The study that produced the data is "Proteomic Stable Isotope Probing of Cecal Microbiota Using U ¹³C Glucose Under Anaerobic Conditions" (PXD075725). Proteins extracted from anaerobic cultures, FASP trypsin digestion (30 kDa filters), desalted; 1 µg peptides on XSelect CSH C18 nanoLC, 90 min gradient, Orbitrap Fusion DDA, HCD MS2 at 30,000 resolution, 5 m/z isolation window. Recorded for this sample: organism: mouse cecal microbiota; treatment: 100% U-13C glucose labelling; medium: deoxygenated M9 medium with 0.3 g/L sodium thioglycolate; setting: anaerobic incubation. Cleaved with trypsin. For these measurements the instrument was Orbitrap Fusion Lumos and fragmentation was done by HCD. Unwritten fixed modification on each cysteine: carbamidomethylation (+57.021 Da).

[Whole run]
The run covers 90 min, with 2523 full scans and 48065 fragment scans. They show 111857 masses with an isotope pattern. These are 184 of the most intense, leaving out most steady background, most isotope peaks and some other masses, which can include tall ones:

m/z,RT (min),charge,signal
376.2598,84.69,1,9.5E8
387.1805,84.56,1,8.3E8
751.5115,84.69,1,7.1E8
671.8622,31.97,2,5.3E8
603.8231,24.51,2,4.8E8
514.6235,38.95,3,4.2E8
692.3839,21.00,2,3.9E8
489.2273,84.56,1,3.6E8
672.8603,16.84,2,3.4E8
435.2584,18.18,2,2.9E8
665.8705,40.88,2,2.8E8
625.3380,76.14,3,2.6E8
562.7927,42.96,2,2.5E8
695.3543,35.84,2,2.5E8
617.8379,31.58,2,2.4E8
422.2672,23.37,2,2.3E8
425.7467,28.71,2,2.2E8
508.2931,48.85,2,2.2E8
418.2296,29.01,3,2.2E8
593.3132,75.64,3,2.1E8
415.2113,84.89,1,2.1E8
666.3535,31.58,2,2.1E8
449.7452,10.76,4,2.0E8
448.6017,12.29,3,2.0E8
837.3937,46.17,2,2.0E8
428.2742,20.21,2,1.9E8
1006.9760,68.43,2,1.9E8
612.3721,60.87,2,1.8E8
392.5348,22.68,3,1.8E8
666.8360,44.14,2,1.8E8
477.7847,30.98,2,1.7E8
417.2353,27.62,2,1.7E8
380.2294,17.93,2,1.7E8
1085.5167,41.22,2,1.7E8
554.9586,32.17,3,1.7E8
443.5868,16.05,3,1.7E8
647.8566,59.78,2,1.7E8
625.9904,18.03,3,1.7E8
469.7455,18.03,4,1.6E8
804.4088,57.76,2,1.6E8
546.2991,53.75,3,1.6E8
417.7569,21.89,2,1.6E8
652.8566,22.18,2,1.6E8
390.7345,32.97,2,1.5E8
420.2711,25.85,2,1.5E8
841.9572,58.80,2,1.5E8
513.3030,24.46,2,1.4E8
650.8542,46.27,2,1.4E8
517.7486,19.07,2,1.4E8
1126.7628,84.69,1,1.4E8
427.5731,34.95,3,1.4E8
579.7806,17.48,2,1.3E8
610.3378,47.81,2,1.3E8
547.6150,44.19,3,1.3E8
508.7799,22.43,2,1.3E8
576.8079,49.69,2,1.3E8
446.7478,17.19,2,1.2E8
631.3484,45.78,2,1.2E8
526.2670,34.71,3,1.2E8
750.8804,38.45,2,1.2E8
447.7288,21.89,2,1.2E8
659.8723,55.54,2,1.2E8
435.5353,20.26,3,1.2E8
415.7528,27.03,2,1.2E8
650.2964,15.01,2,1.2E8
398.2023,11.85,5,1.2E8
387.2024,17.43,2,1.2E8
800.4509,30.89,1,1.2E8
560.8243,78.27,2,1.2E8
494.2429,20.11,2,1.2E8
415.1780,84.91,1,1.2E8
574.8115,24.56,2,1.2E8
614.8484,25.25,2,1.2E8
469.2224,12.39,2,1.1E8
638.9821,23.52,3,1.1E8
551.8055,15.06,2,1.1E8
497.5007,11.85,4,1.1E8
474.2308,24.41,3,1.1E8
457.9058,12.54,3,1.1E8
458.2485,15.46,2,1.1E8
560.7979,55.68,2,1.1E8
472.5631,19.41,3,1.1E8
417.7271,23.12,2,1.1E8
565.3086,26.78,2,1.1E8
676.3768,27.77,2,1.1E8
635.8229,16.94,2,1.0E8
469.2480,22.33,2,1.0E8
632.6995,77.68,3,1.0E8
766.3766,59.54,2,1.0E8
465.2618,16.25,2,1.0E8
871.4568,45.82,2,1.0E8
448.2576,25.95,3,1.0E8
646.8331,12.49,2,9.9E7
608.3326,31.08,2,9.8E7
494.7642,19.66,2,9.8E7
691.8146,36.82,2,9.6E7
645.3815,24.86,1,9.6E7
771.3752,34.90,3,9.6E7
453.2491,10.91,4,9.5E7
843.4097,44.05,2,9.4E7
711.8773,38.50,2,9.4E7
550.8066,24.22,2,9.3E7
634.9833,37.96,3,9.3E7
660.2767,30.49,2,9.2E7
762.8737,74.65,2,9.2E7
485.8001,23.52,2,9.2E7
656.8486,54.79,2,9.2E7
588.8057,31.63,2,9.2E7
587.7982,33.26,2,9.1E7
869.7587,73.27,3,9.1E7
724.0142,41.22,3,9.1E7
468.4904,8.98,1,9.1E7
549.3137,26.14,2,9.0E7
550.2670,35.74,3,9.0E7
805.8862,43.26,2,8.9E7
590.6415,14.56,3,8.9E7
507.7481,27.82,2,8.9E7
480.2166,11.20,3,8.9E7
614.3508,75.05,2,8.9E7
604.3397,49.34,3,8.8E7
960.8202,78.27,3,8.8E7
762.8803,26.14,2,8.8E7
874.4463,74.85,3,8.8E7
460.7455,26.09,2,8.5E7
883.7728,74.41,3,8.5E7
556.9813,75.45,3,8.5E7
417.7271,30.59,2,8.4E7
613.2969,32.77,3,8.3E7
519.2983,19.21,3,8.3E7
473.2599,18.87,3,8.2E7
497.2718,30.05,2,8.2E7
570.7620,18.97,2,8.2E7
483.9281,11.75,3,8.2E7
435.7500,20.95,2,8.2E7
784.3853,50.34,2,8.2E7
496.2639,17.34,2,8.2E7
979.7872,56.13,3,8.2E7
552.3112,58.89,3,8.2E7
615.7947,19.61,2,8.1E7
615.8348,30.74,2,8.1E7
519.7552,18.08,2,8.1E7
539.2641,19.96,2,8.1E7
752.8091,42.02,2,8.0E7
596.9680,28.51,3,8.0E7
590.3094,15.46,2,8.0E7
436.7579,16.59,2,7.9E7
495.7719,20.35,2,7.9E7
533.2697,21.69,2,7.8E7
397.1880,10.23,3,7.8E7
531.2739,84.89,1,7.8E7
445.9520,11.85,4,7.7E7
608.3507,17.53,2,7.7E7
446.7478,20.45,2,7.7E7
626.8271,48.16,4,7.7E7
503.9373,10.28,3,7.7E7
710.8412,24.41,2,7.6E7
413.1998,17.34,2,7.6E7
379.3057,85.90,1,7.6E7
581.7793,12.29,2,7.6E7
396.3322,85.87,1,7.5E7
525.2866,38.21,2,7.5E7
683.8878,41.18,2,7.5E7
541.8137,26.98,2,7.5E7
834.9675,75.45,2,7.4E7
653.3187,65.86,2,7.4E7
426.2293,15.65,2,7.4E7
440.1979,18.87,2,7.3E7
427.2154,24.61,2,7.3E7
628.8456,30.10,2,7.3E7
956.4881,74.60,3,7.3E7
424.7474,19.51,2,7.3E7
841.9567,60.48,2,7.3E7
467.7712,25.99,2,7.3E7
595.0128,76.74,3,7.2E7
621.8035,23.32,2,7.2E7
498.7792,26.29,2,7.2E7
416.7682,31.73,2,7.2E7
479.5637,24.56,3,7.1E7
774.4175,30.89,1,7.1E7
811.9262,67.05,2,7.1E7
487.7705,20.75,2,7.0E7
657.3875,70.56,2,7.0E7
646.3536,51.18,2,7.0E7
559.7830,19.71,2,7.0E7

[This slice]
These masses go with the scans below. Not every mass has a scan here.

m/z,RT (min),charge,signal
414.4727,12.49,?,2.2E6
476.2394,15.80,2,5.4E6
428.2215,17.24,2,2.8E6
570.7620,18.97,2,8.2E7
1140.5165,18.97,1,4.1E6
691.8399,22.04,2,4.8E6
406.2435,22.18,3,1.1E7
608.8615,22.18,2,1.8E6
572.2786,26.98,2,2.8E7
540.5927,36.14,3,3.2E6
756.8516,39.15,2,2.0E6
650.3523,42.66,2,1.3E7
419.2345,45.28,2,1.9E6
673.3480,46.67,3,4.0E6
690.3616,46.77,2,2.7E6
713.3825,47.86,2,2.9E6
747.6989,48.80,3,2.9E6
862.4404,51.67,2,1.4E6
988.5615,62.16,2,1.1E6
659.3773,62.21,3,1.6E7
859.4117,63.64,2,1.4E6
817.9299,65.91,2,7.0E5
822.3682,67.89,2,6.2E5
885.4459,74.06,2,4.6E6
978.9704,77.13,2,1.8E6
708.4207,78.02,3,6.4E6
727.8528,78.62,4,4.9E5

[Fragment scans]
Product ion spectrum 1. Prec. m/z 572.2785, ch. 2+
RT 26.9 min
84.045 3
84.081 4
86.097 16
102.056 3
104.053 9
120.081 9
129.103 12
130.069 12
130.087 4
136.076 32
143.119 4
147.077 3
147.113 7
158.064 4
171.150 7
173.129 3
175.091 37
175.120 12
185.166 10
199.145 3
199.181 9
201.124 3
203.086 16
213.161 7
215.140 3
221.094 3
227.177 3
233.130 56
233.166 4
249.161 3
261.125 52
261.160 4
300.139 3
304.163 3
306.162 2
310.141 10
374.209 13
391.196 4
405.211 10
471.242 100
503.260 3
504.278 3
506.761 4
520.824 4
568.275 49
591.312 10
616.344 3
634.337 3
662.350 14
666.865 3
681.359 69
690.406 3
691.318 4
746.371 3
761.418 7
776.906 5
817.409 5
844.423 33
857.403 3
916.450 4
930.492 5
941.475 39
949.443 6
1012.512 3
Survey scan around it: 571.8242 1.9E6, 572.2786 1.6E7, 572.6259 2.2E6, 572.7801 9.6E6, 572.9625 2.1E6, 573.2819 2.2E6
Identified fragments:
immonium E-H2O: 84.045
immonium L/I: 86.097
immonium E: 102.056
immonium M: 104.053
immonium Y: 136.076
a2: 175.091
y1: 175.120
b2: 203.086
internal-PY-CO: 233.130
internal-PY: 261.125
b3: 300.139
y2: 304.163
internal-PYI: 374.209
y3: 405.211
y7^2: 471.242
y8^2: 506.761
y4: 568.275
y5: 681.359
y6: 844.423
y7: 941.475
y8: 1012.512
What it could be:
* MAPYIYTER 0.99
Looks chimeric with: EIKNNEEVVASLSER [z=3] - y3 391.196, y4 504.278, y5 591.312, y6 662.350, y7 761.418, b7 857.403

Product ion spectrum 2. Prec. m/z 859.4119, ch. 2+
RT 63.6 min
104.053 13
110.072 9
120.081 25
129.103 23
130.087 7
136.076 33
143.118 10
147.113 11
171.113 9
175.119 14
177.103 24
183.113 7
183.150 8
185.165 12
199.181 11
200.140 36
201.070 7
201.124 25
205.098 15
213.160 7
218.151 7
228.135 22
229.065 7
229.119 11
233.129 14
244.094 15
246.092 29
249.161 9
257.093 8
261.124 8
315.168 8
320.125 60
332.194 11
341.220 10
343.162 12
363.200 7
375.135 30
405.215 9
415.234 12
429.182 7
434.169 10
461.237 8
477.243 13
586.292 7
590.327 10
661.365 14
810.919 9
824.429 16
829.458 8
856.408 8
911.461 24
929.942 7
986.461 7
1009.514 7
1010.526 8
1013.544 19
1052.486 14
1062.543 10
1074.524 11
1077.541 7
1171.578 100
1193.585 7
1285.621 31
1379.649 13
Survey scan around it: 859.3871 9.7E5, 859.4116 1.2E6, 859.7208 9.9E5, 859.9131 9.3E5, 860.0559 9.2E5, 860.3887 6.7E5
Identified fragments:
immonium F: 120.081
immonium Y: 136.076
y1: 175.119
a2: 177.103
internal-IN-CO: 200.140
internal-DI-CO: 201.124
b2: 205.098
internal-IN: 228.135
internal-DI: 229.119
internal-PY-CO: 233.129
internal-PY: 261.124
b3: 320.125
internal-DIN: 343.162
y3: 363.200
y4: 477.243
y10^2: 586.292
y5: 590.327
y6: 661.365
y7: 824.429
y8: 911.461
y9: 1074.524
y10: 1171.578
y11: 1285.621
What it could be:
* GFDINPYSYALNTSR 0.99

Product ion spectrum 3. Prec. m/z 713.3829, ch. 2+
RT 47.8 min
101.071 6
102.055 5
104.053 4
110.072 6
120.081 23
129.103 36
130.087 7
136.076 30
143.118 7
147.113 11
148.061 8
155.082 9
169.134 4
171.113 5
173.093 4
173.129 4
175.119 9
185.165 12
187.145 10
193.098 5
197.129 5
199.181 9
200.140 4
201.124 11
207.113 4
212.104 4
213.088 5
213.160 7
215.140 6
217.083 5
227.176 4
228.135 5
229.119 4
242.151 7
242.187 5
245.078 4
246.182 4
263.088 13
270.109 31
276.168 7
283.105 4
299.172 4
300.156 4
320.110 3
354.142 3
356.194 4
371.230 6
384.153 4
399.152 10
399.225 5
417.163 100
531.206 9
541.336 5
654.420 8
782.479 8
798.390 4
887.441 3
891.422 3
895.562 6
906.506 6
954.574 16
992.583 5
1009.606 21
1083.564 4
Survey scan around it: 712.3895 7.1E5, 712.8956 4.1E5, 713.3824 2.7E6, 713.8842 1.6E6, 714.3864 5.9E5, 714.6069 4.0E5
Identified fragments:
immonium Q: 101.071
immonium E: 102.055
y1: 148.061
b2: 242.187
y2-H2O: 245.078
y2: 263.088
internal-PGD: 270.109
internal-GLQ: 299.172
internal-ELG: 300.156
y3: 320.110
internal-QLN: 356.194
b3: 371.230
internal-NPGD: 384.153
y4-H2O: 399.152
y4: 417.163
y5: 531.206
b5: 541.336
b6: 654.420
b7: 782.479
b8: 895.562
b9-NH3: 992.583
b9: 1009.606
What it could be:
* LKELGLQLNPGDE 0.99

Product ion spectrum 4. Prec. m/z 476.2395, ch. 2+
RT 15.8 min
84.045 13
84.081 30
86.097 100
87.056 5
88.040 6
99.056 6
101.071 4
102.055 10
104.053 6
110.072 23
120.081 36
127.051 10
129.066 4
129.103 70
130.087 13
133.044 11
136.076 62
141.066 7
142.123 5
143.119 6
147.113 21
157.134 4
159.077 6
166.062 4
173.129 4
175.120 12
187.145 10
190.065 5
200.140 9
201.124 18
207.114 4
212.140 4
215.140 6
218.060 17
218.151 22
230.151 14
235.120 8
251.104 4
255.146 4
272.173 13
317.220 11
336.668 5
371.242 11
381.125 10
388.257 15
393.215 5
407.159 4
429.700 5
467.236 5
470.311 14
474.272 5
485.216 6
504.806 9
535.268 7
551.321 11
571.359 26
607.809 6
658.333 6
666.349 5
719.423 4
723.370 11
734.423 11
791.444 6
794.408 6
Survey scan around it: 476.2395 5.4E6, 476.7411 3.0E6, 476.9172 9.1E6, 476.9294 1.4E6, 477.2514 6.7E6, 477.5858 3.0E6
Identified fragments:
a1: 133.044
immonium Y: 136.076
y1: 175.120
a2: 190.065
b2: 218.060
y2-NH3: 255.146
y2: 272.173
y3: 371.242
b3: 381.125
p-H2O^2: 467.236
y4: 470.311
y5: 571.359
y6: 734.423
y7: 791.444
What it could be:
* CGYTVVPR 0.99

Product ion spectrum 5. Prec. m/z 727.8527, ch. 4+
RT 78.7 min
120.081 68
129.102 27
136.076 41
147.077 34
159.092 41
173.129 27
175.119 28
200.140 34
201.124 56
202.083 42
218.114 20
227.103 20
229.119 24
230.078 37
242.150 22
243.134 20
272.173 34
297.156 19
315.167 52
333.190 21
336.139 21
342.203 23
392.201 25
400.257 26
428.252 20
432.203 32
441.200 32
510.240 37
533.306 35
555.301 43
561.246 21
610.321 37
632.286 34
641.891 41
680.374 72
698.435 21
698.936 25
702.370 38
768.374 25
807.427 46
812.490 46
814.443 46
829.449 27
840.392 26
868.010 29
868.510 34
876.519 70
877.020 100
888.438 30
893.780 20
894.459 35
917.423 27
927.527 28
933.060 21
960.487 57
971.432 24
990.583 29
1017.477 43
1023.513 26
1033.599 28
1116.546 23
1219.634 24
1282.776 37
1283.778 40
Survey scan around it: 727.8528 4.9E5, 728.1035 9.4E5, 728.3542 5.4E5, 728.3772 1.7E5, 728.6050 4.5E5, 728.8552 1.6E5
Identified fragments:
immonium F: 120.081
immonium Y: 136.076
immonium W: 159.092
y1: 175.119
a2: 202.083
b2: 230.078
internal-ELGK: 428.252
y5: 555.301
y6: 702.370
y8: 888.438
y24^3: 893.780
y9: 1017.477
y10: 1116.546
What it could be:
* NDPELGKYWASLGDVFVEDAFGSVHR 0.90

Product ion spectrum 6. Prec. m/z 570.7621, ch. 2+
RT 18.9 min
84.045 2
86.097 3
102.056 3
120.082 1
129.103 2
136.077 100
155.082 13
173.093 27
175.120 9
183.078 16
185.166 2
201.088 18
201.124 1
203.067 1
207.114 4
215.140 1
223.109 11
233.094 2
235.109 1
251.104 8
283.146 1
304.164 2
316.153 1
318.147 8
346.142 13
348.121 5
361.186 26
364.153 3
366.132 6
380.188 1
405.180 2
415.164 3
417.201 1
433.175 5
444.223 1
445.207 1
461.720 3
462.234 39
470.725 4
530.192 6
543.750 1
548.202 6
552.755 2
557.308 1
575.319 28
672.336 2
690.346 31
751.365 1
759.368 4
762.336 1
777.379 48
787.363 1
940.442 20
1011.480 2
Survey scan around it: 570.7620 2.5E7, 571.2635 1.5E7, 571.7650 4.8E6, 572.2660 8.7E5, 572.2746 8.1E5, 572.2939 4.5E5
Identified fragments:
immonium E-H2O: 84.045
immonium L/I: 86.097
a1: 102.056
immonium Y: 136.077
a2: 173.093
y1: 175.120
b2-H2O: 183.078
b2: 201.088
internal-SD: 203.067
internal-AY-CO: 207.114
internal-LT: 215.140
internal-YS-CO: 223.109
internal-YS-H2O: 233.094
internal-AY: 235.109
internal-YS: 251.104
y2: 304.164
internal-SDL: 316.153
b3-H2O: 346.142
internal-YSD-H2O: 348.121
y3: 361.186
b3: 364.153
internal-YSD: 366.132
y7-H2O^2: 380.188
internal-SDLT: 417.201
b4-H2O: 433.175
y4-H2O: 444.223
y4-NH3: 445.207
y8-H2O^2: 461.720
y4: 462.234
y8^2: 470.725
b5-H2O: 548.202
y5-H2O: 557.308
y5: 575.319
y6-H2O: 672.336
y6: 690.346
y7-H2O: 759.368
b7-H2O: 762.336
y7: 777.379
y8: 940.442
y9: 1011.480
What it could be:
* EAYSDLTGER 0.99

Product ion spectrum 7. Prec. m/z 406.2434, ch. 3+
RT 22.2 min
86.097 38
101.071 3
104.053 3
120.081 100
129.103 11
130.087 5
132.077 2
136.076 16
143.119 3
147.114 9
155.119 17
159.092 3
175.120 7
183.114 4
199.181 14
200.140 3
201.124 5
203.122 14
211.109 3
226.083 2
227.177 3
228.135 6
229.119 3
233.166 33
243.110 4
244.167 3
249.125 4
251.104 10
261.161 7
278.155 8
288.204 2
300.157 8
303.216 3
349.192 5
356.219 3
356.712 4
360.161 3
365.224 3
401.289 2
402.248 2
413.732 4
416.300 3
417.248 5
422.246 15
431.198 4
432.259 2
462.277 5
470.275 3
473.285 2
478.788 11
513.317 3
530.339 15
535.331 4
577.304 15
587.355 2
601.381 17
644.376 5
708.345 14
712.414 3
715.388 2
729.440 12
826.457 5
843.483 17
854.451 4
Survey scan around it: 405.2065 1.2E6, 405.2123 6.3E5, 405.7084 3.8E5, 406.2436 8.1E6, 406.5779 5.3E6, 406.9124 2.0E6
Identified fragments:
immonium L/I: 86.097
immonium Q: 101.071
immonium F: 120.081
y1-H2O: 129.103
y1-NH3: 130.087
y1: 147.114
internal-LI-CO: 199.181
y3-NH3^2: 200.140
internal-LI: 227.177
internal-IN: 228.135
a2: 233.166
internal-NQ: 243.110
b2: 261.161
y2: 303.216
y6-NH3^2: 356.712
y6^2: 365.224
y7-NH3^2: 413.732
y3: 416.300
y7^2: 422.246
b4-H2O: 470.275
y8^2: 478.788
y4-NH3: 513.317
y4: 530.339
y9^2: 535.331
y5: 601.381
y6-NH3: 712.414
y6: 729.440
y7-NH3: 826.457
y7: 843.483
What it could be:
* FLINQANIRK 0.99

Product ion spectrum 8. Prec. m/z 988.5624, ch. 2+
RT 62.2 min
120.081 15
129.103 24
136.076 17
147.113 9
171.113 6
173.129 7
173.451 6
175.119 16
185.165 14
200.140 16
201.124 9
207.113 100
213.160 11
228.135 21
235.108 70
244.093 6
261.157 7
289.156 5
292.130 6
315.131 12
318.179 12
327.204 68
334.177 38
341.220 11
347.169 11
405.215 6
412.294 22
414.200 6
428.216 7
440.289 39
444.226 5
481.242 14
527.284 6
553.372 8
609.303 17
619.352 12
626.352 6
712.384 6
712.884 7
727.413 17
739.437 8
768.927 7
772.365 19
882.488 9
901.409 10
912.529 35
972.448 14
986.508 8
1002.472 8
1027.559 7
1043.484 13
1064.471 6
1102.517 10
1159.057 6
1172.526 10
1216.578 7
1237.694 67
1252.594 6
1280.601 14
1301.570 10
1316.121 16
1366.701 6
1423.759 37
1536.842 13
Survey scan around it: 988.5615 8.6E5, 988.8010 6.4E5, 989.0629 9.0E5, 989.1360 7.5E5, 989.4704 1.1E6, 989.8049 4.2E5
Identified fragments:
y1: 175.119
a2: 185.165
b2: 213.160
b3: 327.204
internal-INI: 341.220
y3: 347.169
a4: 412.294
b4: 440.289
b5: 553.372
y12^2: 619.352
y14^2: 712.384
y14^2 13C: 712.884
y7: 727.413
b7: 739.437
y15^2: 768.927
y17^2: 882.488
y9: 912.529
y10: 1027.559
y12: 1237.694
y14: 1423.759
y15: 1536.842
What it could be:
* VINILGEPIDGKGPIIGDR 0.99
Looks chimeric with: SFVAGADIAEMKDKTVEEAAEYGAYGNK [z=3] - y1 147.113, b2 235.108, y2 261.157, y3 318.179, b3 334.177, b4 405.215, y4 481.242, y6 609.303, y7 772.365, y8 901.409, y9 972.448, y10 1043.484, y11 1172.526, y12 1301.570

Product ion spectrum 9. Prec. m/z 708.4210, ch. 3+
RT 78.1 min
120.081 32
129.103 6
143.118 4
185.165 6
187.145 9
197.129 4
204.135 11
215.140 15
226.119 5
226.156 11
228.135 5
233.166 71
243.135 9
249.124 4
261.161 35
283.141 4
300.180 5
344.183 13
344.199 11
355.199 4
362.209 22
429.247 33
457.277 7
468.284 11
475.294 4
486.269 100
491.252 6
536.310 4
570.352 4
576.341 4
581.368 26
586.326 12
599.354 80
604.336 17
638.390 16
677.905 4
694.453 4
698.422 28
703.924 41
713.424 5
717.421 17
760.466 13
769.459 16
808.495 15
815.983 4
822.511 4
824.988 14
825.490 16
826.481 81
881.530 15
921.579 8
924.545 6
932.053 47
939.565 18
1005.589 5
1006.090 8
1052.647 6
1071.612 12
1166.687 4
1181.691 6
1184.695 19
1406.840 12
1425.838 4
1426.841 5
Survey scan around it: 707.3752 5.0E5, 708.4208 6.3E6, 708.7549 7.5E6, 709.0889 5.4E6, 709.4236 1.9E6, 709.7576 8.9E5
Identified fragments:
immonium F: 120.081
y1-H2O: 129.103
internal-TL-CO: 187.145
internal-TL-H2O: 197.129
y2: 204.135
internal-TL: 215.140
internal-PQ: 226.119
internal-PK: 226.156
internal-GAV: 228.135
a2: 233.166
internal-LE: 243.135
internal-FT: 249.124
b2: 261.161
internal-GPQ: 283.141
y6^2: 300.180
internal-TLE: 344.183
b3-H2O: 344.199
internal-PKE: 355.199
b3: 362.209
y4: 429.247
internal-EIPK: 468.284
b4: 475.294
y5: 486.269
internal-FTLE: 491.252
b9^2: 536.310
a5: 576.341
internal-PKELI: 581.368
b5-H2O: 586.326
y6: 599.354
b5: 604.336
internal-PKELIG: 638.390
b12^2: 677.905
y7: 698.422
y14^2: 703.924
b13^2: 713.424
b6: 717.421
y15^2: 760.466
y8: 769.459
y16-H2O^2: 815.983
y16^2: 824.988
y16^2 13C: 825.490
y9: 826.481
y17^2: 881.530
y18^2: 932.053
y10: 939.565
y19^2: 1005.589
y19^2 13C: 1006.090
y11: 1052.647
b9: 1071.612
b10-H2O: 1166.687
y12: 1181.691
b10: 1184.695
y14: 1406.840
b13: 1425.838
b13 13C: 1426.841
What it could be:
* LFTLEIPKELIGAVIGPQGK 0.99

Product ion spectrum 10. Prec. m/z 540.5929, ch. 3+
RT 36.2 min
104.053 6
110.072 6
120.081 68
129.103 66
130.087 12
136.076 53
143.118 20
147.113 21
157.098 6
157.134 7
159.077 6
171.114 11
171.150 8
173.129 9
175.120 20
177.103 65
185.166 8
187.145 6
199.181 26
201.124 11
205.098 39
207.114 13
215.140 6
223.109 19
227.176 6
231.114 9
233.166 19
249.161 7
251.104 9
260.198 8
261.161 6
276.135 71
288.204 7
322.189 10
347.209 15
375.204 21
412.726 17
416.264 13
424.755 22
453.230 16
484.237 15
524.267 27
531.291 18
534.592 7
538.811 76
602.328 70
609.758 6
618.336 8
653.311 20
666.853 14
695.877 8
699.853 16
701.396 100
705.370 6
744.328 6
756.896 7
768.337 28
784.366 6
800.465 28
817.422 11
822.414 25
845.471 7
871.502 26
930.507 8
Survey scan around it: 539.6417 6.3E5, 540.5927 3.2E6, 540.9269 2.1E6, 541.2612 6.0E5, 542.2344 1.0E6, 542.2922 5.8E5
Identified fragments:
immonium M: 104.053
immonium F: 120.081
y1: 175.120
y2: 322.189
y3: 453.230
b8^2: 484.237
y4: 524.267
p-H2O^3: 534.592
b5: 618.336
y5: 653.311
b6: 705.370
y6: 768.337
What it could be:
* KRFGESFDEAMFR 0.99

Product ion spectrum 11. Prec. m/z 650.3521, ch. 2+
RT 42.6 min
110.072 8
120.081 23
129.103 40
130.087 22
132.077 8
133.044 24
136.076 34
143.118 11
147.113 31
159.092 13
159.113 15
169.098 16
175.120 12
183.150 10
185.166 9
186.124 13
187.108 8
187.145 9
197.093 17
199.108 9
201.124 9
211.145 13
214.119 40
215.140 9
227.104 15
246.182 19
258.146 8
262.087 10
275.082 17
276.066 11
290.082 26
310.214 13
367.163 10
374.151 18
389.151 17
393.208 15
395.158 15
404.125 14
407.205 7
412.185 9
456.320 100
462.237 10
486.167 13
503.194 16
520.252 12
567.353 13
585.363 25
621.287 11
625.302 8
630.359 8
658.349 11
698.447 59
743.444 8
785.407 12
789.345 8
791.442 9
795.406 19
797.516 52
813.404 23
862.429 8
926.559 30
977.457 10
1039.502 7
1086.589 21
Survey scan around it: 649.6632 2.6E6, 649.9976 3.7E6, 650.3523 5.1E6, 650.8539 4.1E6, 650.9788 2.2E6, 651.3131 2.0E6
Identified fragments:
y1-H2O: 129.103
y1-NH3: 130.087
immonium C(cam): 133.044
y1: 147.113
internal-PL-CO: 183.150
a2: 186.124
b2-NH3: 197.093
internal-EP-CO: 199.108
internal-PL: 211.145
b2: 214.119
internal-EP: 227.104
y2: 246.182
internal-CE-CO: 262.087
internal-NC: 275.082
internal-CE: 290.082
internal-PLV: 310.214
b3: 374.151
internal-CEV: 389.151
internal-NCE: 404.125
y4: 456.320
b4-NH3: 486.167
b4: 503.194
y5-H2O: 567.353
y5: 585.363
y6: 698.447
y7: 797.516
y8: 926.559
y9: 1086.589
What it could be:
* VNCEVLEPLVK 0.99
Looks chimeric with: VAHREGYPEIGLYWEK [z=3] - y3 462.237, y4 625.302, y6 795.406, b7 813.404, b9 1039.502

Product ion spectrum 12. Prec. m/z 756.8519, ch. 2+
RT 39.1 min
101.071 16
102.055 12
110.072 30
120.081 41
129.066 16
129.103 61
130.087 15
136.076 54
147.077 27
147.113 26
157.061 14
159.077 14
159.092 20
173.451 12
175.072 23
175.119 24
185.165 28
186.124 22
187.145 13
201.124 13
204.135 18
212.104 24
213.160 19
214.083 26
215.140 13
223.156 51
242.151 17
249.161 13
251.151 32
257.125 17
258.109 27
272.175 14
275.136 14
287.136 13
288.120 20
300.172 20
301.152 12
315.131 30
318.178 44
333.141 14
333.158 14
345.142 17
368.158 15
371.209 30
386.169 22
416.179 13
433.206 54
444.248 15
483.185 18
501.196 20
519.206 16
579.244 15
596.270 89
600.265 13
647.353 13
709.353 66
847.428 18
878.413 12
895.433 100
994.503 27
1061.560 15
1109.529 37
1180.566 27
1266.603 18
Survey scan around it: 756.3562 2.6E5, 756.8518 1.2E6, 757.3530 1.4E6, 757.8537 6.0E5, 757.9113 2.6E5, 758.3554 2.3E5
Identified fragments:
y1-H2O: 129.103
y1-NH3: 130.087
immonium Y: 136.076
a2: 147.077
y1: 147.113
b2-H2O: 157.061
internal-GT: 159.077
immonium W: 159.092
b2: 175.072
y2-H2O: 186.124
y2: 204.135
b3-H2O: 214.083
internal-WL-CO: 272.175
internal-TAD: 288.120
internal-WL: 300.172
y3-NH3: 301.152
b4-H2O: 315.131
y3: 318.178
b4: 333.141
internal-GTAD: 345.142
b5-H2O: 386.169
y4-NH3: 416.179
y4: 433.206
b6-H2O: 501.196
b6: 519.206
y5-NH3: 579.244
y5: 596.270
b7-H2O: 600.265
y6: 709.353
y7-NH3: 878.413
y7: 895.433
y8: 994.503
y9: 1109.529
y10: 1180.566
What it could be:
* SSGTADVWLYDNGK 0.99

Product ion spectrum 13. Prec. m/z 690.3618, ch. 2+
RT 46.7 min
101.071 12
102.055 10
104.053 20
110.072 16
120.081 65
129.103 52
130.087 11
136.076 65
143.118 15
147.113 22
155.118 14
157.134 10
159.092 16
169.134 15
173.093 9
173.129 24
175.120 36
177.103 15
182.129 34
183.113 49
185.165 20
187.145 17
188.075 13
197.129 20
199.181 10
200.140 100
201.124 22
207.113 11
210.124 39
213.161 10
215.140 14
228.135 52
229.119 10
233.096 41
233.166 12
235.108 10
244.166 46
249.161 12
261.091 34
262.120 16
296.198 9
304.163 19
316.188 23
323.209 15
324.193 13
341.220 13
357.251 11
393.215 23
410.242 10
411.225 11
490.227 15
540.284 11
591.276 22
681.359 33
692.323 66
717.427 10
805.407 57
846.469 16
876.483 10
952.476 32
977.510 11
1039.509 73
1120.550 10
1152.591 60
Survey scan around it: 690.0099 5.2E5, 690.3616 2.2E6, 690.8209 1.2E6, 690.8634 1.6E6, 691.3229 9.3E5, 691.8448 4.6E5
Identified fragments:
a1: 101.071
immonium E: 102.055
immonium F: 120.081
internal-IS-CO: 173.129
y1: 175.120
internal-IS-H2O: 183.113
internal-VI-CO: 185.165
internal-LT-CO: 187.145
internal-LT-H2O: 197.129
a2: 200.140
internal-IS: 201.124
internal-SF-CO: 207.113
b2-H2O: 210.124
internal-VI: 213.161
internal-LT: 215.140
b2: 228.135
internal-SF: 235.108
y2: 304.163
internal-LTT: 316.188
b3-H2O: 323.209
b3-NH3: 324.193
b3: 341.220
b4-H2O: 410.242
b4-NH3: 411.225
y4: 490.227
y5: 591.276
p-H2O^2: 681.359
y6: 692.323
y7: 805.407
y8: 952.476
y9: 1039.509
y10: 1152.591
What it could be:
* QVISFLTTGEER 0.99

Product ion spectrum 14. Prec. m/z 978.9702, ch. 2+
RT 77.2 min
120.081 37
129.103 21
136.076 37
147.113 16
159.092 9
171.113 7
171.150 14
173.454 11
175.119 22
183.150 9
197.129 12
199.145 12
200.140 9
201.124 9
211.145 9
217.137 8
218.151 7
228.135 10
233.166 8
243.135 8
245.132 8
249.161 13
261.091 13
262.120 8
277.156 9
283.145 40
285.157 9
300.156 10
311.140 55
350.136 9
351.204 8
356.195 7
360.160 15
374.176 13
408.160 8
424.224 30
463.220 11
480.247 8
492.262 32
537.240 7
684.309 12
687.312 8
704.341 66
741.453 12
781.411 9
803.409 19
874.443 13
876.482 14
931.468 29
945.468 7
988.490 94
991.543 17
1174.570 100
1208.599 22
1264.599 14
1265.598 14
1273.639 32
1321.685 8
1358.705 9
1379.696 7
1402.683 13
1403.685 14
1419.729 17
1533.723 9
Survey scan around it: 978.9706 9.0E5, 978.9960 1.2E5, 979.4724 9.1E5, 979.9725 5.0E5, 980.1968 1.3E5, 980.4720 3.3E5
Identified fragments:
immonium F: 120.081
immonium Y: 136.076
immonium W: 159.092
internal-AV: 171.113
y1: 175.119
internal-VP: 197.129
internal-IM-CO: 217.137
internal-GAV: 228.135
internal-IM: 245.132
internal-YI-CO: 249.161
internal-ME: 261.091
internal-YI: 277.156
a2: 283.145
internal-GGAV: 285.157
b2: 311.140
internal-MEV: 360.160
internal-IME: 374.176
b3: 424.224
y4: 492.262
internal-YIME: 537.240
b5: 684.309
y6-NH3: 687.312
y6: 704.341
y7: 803.409
y8: 874.443
y9: 931.468
y10: 988.490
y11: 1174.570
y12: 1273.639
y13: 1402.683
y13 13C: 1403.685
y14: 1533.723
What it could be:
* FYIMEVWGGAVPDSVMR 0.99

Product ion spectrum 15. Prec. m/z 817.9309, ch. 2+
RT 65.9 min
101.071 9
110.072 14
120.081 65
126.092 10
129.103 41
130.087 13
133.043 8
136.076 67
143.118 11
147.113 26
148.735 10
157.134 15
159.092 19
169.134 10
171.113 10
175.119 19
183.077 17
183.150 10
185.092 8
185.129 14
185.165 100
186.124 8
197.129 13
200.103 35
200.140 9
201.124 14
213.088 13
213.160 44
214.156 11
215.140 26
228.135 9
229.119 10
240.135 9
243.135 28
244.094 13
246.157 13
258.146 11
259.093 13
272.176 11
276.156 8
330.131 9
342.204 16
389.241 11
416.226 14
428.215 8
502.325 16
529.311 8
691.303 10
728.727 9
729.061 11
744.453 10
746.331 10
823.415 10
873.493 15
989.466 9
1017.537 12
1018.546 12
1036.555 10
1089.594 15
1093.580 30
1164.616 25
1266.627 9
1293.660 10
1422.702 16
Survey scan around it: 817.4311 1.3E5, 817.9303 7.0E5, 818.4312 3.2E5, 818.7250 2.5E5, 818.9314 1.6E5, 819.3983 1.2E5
Identified fragments:
y1-H2O: 129.103
y1-NH3: 130.087
immonium Y: 136.076
y1: 147.113
a2: 185.165
b2: 213.160
internal-IE-CO: 215.140
internal-IE: 243.135
y2-H2O: 258.146
internal-EE: 259.093
y2: 276.156
internal-EEA: 330.131
b3: 342.204
y3: 389.241
y4: 502.325
y6: 744.453
y7: 873.493
y8-H2O: 1018.546
y8: 1036.555
y9: 1093.580
y10: 1164.616
y11: 1293.660
y12: 1422.702
What it could be:
* VIEEAGYELELLEK 0.99

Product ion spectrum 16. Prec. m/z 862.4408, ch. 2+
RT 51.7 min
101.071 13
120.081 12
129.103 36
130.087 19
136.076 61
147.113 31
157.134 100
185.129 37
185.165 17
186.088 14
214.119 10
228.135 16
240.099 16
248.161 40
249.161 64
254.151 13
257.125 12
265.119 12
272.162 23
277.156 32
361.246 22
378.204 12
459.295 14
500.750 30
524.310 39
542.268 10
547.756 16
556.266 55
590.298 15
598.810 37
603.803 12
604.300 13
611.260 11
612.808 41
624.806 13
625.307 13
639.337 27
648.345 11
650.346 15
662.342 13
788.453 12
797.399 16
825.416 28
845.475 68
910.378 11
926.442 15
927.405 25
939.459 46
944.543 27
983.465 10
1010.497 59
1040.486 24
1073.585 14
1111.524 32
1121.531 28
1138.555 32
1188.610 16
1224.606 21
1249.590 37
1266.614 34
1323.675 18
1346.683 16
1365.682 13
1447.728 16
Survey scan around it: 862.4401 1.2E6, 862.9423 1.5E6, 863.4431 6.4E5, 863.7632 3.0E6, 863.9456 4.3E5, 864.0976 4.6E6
Identified fragments:
y1-H2O: 129.103
y1-NH3: 130.087
immonium Y: 136.076
y1: 147.113
a2: 249.161
b2: 277.156
b3: 378.204
y5: 459.295
y8: 788.453
y9: 845.475
y10: 944.543
y11: 1073.585
y12: 1188.610
y14: 1346.683
y15: 1447.728
What it could be:
* IYTGTDEVGSELGAAIK 0.99

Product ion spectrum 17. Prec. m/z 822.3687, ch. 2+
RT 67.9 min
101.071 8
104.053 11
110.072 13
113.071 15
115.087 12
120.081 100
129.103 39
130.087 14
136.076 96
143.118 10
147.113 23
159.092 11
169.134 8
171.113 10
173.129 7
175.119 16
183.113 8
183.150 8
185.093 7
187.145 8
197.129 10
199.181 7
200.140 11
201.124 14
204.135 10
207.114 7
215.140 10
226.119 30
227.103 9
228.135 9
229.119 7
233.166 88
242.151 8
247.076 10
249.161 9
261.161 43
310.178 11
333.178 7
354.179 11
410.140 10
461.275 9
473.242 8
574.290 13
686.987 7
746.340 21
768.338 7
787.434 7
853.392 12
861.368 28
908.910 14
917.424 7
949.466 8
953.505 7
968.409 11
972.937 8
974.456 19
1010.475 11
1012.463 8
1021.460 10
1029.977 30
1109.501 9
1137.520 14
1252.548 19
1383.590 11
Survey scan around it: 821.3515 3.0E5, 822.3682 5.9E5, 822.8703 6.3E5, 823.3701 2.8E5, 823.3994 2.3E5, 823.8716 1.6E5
Identified fragments:
immonium M: 104.053
immonium F: 120.081
y1-H2O: 129.103
y1-NH3: 130.087
immonium Y: 136.076
y1: 147.113
internal-ID-CO: 201.124
internal-ID: 229.119
a2: 233.166
internal-MD: 247.076
b2: 261.161
y2: 310.178
internal-MDY: 410.140
y3: 473.242
y4: 574.290
y6: 746.340
y7: 861.368
y8: 974.456
y9: 1137.520
y10: 1252.548
y11: 1383.590
What it could be:
* FLMDYIDGDTYYK 0.99

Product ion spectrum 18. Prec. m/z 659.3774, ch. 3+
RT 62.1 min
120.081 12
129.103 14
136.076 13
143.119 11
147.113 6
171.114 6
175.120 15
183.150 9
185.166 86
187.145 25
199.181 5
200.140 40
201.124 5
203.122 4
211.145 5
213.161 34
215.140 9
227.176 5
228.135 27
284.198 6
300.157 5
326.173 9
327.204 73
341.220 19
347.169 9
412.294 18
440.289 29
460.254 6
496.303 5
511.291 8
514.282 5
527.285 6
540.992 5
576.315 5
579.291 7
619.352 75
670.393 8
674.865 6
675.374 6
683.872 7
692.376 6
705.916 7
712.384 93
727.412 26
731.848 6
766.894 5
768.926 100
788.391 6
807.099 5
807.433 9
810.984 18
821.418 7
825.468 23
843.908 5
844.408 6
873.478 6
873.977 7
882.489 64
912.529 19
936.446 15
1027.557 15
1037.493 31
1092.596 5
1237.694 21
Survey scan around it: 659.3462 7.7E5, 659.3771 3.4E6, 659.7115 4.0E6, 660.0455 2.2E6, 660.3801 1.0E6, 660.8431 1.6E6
The same neutral mass as scan 8, at another charge and at about the same time. Recurring here: scan 8's y7, y9, y10, y12, y12^2, y14^2, y15^2 and y17^2.
Identified fragments:
internal-LG-CO: 143.119
internal-LG: 171.114
y1: 175.120
internal-PI-CO: 183.150
a2: 185.166
internal-IL-CO: 199.181
internal-IN-CO: 200.140
internal-PI: 211.145
b2: 213.161
internal-IL: 227.176
internal-IN: 228.135
internal-ILG: 284.198
internal-LGE: 300.157
internal-PID: 326.173
b3: 327.204
internal-INI: 341.220
y3: 347.169
a4: 412.294
b4: 440.289
y4: 460.254
internal-PIDGK: 511.291
y10^2: 514.282
y12^2: 619.352
y6: 670.393
y13-H2O^2: 674.865
y13^2: 683.872
y14^2: 712.384
y7: 727.412
y15^2: 768.926
y16^2: 825.468
y17-H2O^2: 873.478
y17-NH3^2: 873.977
y17^2: 882.489
y9: 912.529
y10: 1027.557
y12: 1237.694
What it could be:
* VINILGEPIDGKGPIIGDR 0.99

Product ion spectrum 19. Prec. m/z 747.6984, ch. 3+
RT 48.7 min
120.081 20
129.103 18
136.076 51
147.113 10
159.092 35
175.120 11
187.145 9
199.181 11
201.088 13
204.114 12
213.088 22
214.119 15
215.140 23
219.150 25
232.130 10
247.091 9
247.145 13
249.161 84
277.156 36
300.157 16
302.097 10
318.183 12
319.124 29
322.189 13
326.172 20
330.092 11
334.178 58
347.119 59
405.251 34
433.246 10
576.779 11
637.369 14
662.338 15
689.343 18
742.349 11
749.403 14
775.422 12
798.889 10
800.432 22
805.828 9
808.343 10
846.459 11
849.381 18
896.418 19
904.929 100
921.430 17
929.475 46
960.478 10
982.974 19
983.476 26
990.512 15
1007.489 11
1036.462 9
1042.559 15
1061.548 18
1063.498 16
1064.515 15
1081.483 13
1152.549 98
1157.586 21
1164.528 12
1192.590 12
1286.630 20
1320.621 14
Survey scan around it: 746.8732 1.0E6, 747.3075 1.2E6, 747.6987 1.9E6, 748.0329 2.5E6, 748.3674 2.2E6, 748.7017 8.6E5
Identified fragments:
y1-H2O: 129.103
immonium Y: 136.076
y1: 147.113
a2: 249.161
b2: 277.156
internal-PDI: 326.172
b3: 334.178
a4: 405.251
b4: 433.246
y13^2: 742.349
y14^2: 798.889
y16-NH3^2: 896.418
y16^2: 904.929
b9-H2O: 960.478
y18^2: 982.974
y18^2 13C: 983.476
y10: 1164.528
b11: 1192.590
What it could be:
* YIGVPDIYGVDQNHGTTYTK 0.90

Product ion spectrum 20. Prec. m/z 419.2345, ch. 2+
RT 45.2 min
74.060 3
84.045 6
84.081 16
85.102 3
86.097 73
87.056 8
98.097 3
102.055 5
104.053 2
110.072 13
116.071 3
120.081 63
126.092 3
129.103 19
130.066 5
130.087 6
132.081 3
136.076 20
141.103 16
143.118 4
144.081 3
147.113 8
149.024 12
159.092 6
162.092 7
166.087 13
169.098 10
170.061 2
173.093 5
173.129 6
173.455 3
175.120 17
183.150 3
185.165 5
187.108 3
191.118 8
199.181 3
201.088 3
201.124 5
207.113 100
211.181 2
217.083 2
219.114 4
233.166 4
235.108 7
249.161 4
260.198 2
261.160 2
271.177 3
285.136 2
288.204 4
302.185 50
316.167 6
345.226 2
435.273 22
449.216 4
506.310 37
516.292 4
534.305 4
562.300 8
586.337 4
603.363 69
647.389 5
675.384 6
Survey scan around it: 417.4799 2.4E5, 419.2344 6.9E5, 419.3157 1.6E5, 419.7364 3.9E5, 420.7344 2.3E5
Identified fragments:
immonium L/I: 86.097
immonium F: 120.081
internal-PA-CO: 141.103
internal-PA: 169.098
y1: 175.120
internal-AF-CO: 191.118
a2: 207.113
internal-AF: 219.114
internal-FL-CO: 233.166
b2: 235.108
internal-FL: 261.160
y2-NH3: 271.177
y2: 288.204
y5^2: 302.185
internal-FPA: 316.167
y3: 435.273
y4: 506.310
y5-NH3: 586.337
y5: 603.363
What it could be:
* SFPAFLR 0.80
* something unlisted 0.20

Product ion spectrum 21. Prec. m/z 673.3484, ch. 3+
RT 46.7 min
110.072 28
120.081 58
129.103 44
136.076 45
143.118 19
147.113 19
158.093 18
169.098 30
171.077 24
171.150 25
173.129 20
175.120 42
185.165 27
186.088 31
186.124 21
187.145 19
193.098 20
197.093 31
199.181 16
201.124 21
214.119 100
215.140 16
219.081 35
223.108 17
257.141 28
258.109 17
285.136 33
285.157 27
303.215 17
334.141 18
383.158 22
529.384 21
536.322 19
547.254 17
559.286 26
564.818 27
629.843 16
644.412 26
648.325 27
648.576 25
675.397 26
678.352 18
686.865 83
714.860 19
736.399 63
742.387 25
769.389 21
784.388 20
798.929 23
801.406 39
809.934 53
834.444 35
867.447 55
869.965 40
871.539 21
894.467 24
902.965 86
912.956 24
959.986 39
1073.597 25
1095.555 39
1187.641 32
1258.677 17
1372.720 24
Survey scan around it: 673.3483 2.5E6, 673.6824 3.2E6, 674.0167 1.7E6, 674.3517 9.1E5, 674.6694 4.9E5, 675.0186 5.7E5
Identified fragments:
immonium F: 120.081
y1-NH3: 158.093
y1: 175.120
internal-NA: 186.088
a2: 186.124
b2-NH3: 197.093
b2: 214.119
b3: 285.157
y2: 303.215
internal-ADF: 334.141
b4-NH3: 383.158
y4: 529.384
b5: 547.254
y11^2: 629.843
y5: 644.412
y12-NH3^2: 678.352
y12^2: 686.865
y13^2: 736.399
y14^2: 809.934
y15^2: 867.447
y7: 871.539
y16^2: 902.965
y17^2: 959.986
y9: 1073.597
y10: 1187.641
y11: 1258.677
y12: 1372.720
What it could be:
* VNADFVNANSDQVDLLKR 0.99

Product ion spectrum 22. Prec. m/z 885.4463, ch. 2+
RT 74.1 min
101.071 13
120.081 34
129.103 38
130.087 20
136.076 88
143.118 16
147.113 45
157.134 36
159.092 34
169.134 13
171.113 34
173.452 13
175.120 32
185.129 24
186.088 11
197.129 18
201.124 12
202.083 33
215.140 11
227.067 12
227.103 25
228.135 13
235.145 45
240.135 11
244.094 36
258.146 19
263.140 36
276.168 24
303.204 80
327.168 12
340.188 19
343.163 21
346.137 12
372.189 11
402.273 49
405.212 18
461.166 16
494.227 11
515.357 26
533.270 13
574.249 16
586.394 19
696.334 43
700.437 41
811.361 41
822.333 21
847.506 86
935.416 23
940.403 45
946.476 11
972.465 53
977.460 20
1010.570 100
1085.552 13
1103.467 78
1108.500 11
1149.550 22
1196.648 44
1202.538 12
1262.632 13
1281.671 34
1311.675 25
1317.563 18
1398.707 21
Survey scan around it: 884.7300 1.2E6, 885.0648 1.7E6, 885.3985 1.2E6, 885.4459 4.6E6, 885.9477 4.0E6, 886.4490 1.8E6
Identified fragments:
immonium F: 120.081
y1-H2O: 129.103
y1-NH3: 130.087
immonium Y: 136.076
a2: 143.118
y1: 147.113
internal-AL-CO: 157.134
immonium W: 159.092
b2: 171.113
internal-AL: 185.129
internal-NA: 186.088
internal-SN: 202.083
b3-H2O: 240.135
b3: 258.146
y3: 303.204
internal-GSNS: 346.137
b4: 372.189
y4: 402.273
y5: 515.357
b6: 574.249
y6: 586.394
y7: 700.437
y8: 847.506
y9: 1010.570
y10: 1196.648
y11: 1311.675
y12: 1398.707
What it could be:
* IGSNSDWYFNALVGVK 0.99

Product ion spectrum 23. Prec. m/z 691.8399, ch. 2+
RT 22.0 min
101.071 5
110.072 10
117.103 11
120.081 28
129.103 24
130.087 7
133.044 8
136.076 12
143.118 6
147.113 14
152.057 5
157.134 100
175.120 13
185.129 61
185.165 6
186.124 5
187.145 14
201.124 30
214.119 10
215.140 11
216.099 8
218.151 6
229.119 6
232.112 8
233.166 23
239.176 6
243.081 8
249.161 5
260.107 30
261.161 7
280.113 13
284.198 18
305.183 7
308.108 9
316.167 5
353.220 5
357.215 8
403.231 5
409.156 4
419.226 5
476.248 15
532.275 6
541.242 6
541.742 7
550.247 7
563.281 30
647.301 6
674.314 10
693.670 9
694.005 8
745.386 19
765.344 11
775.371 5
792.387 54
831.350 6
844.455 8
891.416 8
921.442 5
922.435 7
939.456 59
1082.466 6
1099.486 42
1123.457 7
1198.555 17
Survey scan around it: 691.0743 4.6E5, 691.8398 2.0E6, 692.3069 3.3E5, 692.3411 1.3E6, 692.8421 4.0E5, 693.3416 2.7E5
Identified fragments:
immonium Q: 101.071
immonium F: 120.081
y1-H2O: 129.103
y1-NH3: 130.087
immonium C(cam): 133.044
y1: 147.113
a2: 157.134
b2: 185.129
y2-NH3: 201.124
internal-QS: 216.099
y2: 218.151
internal-VC-CO: 232.112
internal-VC: 260.107
internal-CF-CO: 280.113
b3: 284.198
y3: 305.183
internal-CF: 308.108
internal-CFT: 409.156
y4: 419.226
y5: 476.248
y10-H2O^2: 541.242
y10-H2O^2 13C: 541.742
y10^2: 550.247
y6: 563.281
y7-NH3: 674.314
y8: 792.387
y9-H2O: 921.442
y9-NH3: 922.435
y9: 939.456
y10-NH3: 1082.466
y10: 1099.486
y11: 1198.555
What it could be:
* AIVCFTQSGNSAK 0.99

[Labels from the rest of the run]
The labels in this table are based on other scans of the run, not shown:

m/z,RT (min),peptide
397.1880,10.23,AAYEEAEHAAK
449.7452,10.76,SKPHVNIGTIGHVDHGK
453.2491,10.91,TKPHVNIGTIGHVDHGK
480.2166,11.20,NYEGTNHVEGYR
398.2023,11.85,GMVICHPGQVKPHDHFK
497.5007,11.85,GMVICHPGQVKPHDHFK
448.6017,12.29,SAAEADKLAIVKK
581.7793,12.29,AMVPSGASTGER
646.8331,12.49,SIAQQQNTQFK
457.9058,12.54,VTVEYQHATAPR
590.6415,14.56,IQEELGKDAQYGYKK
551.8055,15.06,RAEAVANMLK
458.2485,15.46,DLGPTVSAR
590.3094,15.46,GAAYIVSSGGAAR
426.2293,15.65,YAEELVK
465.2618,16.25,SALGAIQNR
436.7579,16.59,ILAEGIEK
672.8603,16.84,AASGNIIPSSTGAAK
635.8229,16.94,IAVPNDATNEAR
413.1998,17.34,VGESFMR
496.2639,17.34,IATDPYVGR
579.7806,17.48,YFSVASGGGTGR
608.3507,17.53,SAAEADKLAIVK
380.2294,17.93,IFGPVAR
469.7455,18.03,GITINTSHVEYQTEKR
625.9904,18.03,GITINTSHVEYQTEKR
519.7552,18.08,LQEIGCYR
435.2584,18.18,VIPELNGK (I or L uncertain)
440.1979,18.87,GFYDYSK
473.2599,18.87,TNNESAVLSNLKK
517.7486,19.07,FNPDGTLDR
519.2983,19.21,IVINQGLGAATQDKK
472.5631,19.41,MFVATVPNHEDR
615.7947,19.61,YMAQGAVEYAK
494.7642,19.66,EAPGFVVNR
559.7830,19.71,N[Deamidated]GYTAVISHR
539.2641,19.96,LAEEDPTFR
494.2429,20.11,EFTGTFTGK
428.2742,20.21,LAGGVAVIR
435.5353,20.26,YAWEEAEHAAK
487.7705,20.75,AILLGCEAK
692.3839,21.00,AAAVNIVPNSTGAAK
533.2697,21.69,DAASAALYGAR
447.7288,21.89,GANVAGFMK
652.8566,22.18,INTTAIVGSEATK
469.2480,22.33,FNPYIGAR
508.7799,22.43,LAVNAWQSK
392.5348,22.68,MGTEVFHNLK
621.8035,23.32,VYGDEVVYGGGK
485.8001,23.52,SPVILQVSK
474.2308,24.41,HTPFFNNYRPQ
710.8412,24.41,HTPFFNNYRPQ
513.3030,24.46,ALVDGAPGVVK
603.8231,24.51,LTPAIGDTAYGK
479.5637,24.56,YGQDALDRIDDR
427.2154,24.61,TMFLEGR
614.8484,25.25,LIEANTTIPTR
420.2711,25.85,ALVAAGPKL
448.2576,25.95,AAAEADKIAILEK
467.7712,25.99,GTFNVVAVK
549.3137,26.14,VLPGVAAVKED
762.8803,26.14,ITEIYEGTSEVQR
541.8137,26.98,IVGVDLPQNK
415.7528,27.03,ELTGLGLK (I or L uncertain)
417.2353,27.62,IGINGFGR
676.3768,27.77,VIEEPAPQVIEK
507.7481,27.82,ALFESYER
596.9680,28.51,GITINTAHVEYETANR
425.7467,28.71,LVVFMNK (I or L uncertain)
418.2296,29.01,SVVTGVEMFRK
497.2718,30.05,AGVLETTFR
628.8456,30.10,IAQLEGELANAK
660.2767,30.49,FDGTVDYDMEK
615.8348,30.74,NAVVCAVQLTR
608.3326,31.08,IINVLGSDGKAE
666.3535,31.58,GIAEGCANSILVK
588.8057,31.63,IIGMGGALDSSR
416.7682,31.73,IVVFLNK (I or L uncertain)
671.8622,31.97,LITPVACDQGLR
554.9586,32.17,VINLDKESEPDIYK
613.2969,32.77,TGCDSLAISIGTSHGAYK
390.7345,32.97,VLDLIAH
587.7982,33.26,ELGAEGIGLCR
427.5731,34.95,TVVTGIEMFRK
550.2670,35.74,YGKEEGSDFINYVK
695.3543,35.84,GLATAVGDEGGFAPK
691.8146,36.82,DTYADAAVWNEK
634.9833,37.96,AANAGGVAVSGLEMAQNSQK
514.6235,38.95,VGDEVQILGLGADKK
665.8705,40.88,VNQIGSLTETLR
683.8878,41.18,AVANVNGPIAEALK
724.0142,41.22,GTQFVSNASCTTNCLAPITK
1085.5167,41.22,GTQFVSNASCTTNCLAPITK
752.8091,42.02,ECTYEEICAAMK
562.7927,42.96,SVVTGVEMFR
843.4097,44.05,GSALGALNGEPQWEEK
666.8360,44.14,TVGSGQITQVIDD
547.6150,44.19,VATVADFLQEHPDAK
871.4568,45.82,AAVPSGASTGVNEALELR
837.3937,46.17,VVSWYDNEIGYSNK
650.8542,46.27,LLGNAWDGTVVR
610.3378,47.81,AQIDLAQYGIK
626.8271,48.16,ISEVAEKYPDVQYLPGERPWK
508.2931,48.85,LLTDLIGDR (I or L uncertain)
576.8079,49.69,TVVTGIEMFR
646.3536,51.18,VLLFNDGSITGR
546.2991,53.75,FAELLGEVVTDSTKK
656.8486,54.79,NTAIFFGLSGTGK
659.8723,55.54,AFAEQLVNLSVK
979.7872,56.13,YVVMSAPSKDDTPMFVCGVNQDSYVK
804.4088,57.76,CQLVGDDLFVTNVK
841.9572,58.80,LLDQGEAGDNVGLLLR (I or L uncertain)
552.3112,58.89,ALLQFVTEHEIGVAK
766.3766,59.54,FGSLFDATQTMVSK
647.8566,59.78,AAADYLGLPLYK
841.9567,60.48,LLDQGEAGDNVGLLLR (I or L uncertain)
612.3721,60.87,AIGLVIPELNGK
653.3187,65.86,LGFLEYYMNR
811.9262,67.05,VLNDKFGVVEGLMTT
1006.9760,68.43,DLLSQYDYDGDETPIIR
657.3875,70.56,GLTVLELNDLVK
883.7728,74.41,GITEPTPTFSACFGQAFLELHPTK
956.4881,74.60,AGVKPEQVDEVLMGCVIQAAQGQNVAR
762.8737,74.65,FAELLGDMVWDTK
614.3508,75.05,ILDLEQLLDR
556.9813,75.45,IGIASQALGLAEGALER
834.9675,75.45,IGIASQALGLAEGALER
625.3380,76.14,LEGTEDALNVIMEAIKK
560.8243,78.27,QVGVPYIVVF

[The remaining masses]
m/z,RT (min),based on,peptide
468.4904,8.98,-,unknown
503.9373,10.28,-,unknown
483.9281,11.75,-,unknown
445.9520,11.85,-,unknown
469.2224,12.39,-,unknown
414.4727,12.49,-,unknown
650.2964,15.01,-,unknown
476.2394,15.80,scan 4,CGYTVVPR
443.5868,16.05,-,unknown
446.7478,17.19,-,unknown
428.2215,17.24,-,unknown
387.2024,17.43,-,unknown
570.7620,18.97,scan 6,EAYSDLTGER
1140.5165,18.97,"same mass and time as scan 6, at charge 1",EAYSDLTGER
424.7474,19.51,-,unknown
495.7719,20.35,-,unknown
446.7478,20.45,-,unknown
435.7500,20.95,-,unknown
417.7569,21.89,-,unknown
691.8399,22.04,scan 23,AIVCFTQSGNSAK
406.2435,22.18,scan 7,FLINQANIRK
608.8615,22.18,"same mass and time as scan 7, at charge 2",FLINQANIRK
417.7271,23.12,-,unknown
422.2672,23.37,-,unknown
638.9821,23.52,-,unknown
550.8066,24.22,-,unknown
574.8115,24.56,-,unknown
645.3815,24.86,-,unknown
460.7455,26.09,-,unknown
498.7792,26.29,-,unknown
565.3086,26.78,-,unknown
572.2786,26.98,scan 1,MAPYIYTER
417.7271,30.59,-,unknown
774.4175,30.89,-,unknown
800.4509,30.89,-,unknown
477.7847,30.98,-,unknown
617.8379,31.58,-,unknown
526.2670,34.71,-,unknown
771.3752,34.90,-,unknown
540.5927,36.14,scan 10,KRFGESFDEAMFR
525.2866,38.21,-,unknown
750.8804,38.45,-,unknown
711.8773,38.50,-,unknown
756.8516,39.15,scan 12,SSGTADVWLYDNGK
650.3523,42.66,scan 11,VNCEVLEPLVK
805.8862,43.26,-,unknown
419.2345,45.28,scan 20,SFPAFLR (uncertain)
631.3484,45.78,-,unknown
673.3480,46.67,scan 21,VNADFVNANSDQVDLLKR
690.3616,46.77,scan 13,QVISFLTTGEER
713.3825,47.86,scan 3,LKELGLQLNPGDE
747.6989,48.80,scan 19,YIGVPDIYGVDQNHGTTYTK
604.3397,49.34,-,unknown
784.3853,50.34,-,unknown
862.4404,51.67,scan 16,IYTGTDEVGSELGAAIK
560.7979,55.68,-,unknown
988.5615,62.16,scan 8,VINILGEPIDGKGPIIGDR
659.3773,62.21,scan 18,VINILGEPIDGKGPIIGDR
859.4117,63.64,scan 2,GFDINPYSYALNTSR
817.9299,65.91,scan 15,VIEEAGYELELLEK
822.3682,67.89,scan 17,FLMDYIDGDTYYK
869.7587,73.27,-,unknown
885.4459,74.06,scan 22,IGSNSDWYFNALVGVK
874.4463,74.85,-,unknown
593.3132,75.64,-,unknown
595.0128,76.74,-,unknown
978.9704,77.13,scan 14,FYIMEVWGGAVPDSVMR
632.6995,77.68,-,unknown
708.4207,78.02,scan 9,LFTLEIPKELIGAVIGPQGK
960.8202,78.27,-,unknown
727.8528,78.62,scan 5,NDPELGKYWASLGDVFVEDAFGSVHR
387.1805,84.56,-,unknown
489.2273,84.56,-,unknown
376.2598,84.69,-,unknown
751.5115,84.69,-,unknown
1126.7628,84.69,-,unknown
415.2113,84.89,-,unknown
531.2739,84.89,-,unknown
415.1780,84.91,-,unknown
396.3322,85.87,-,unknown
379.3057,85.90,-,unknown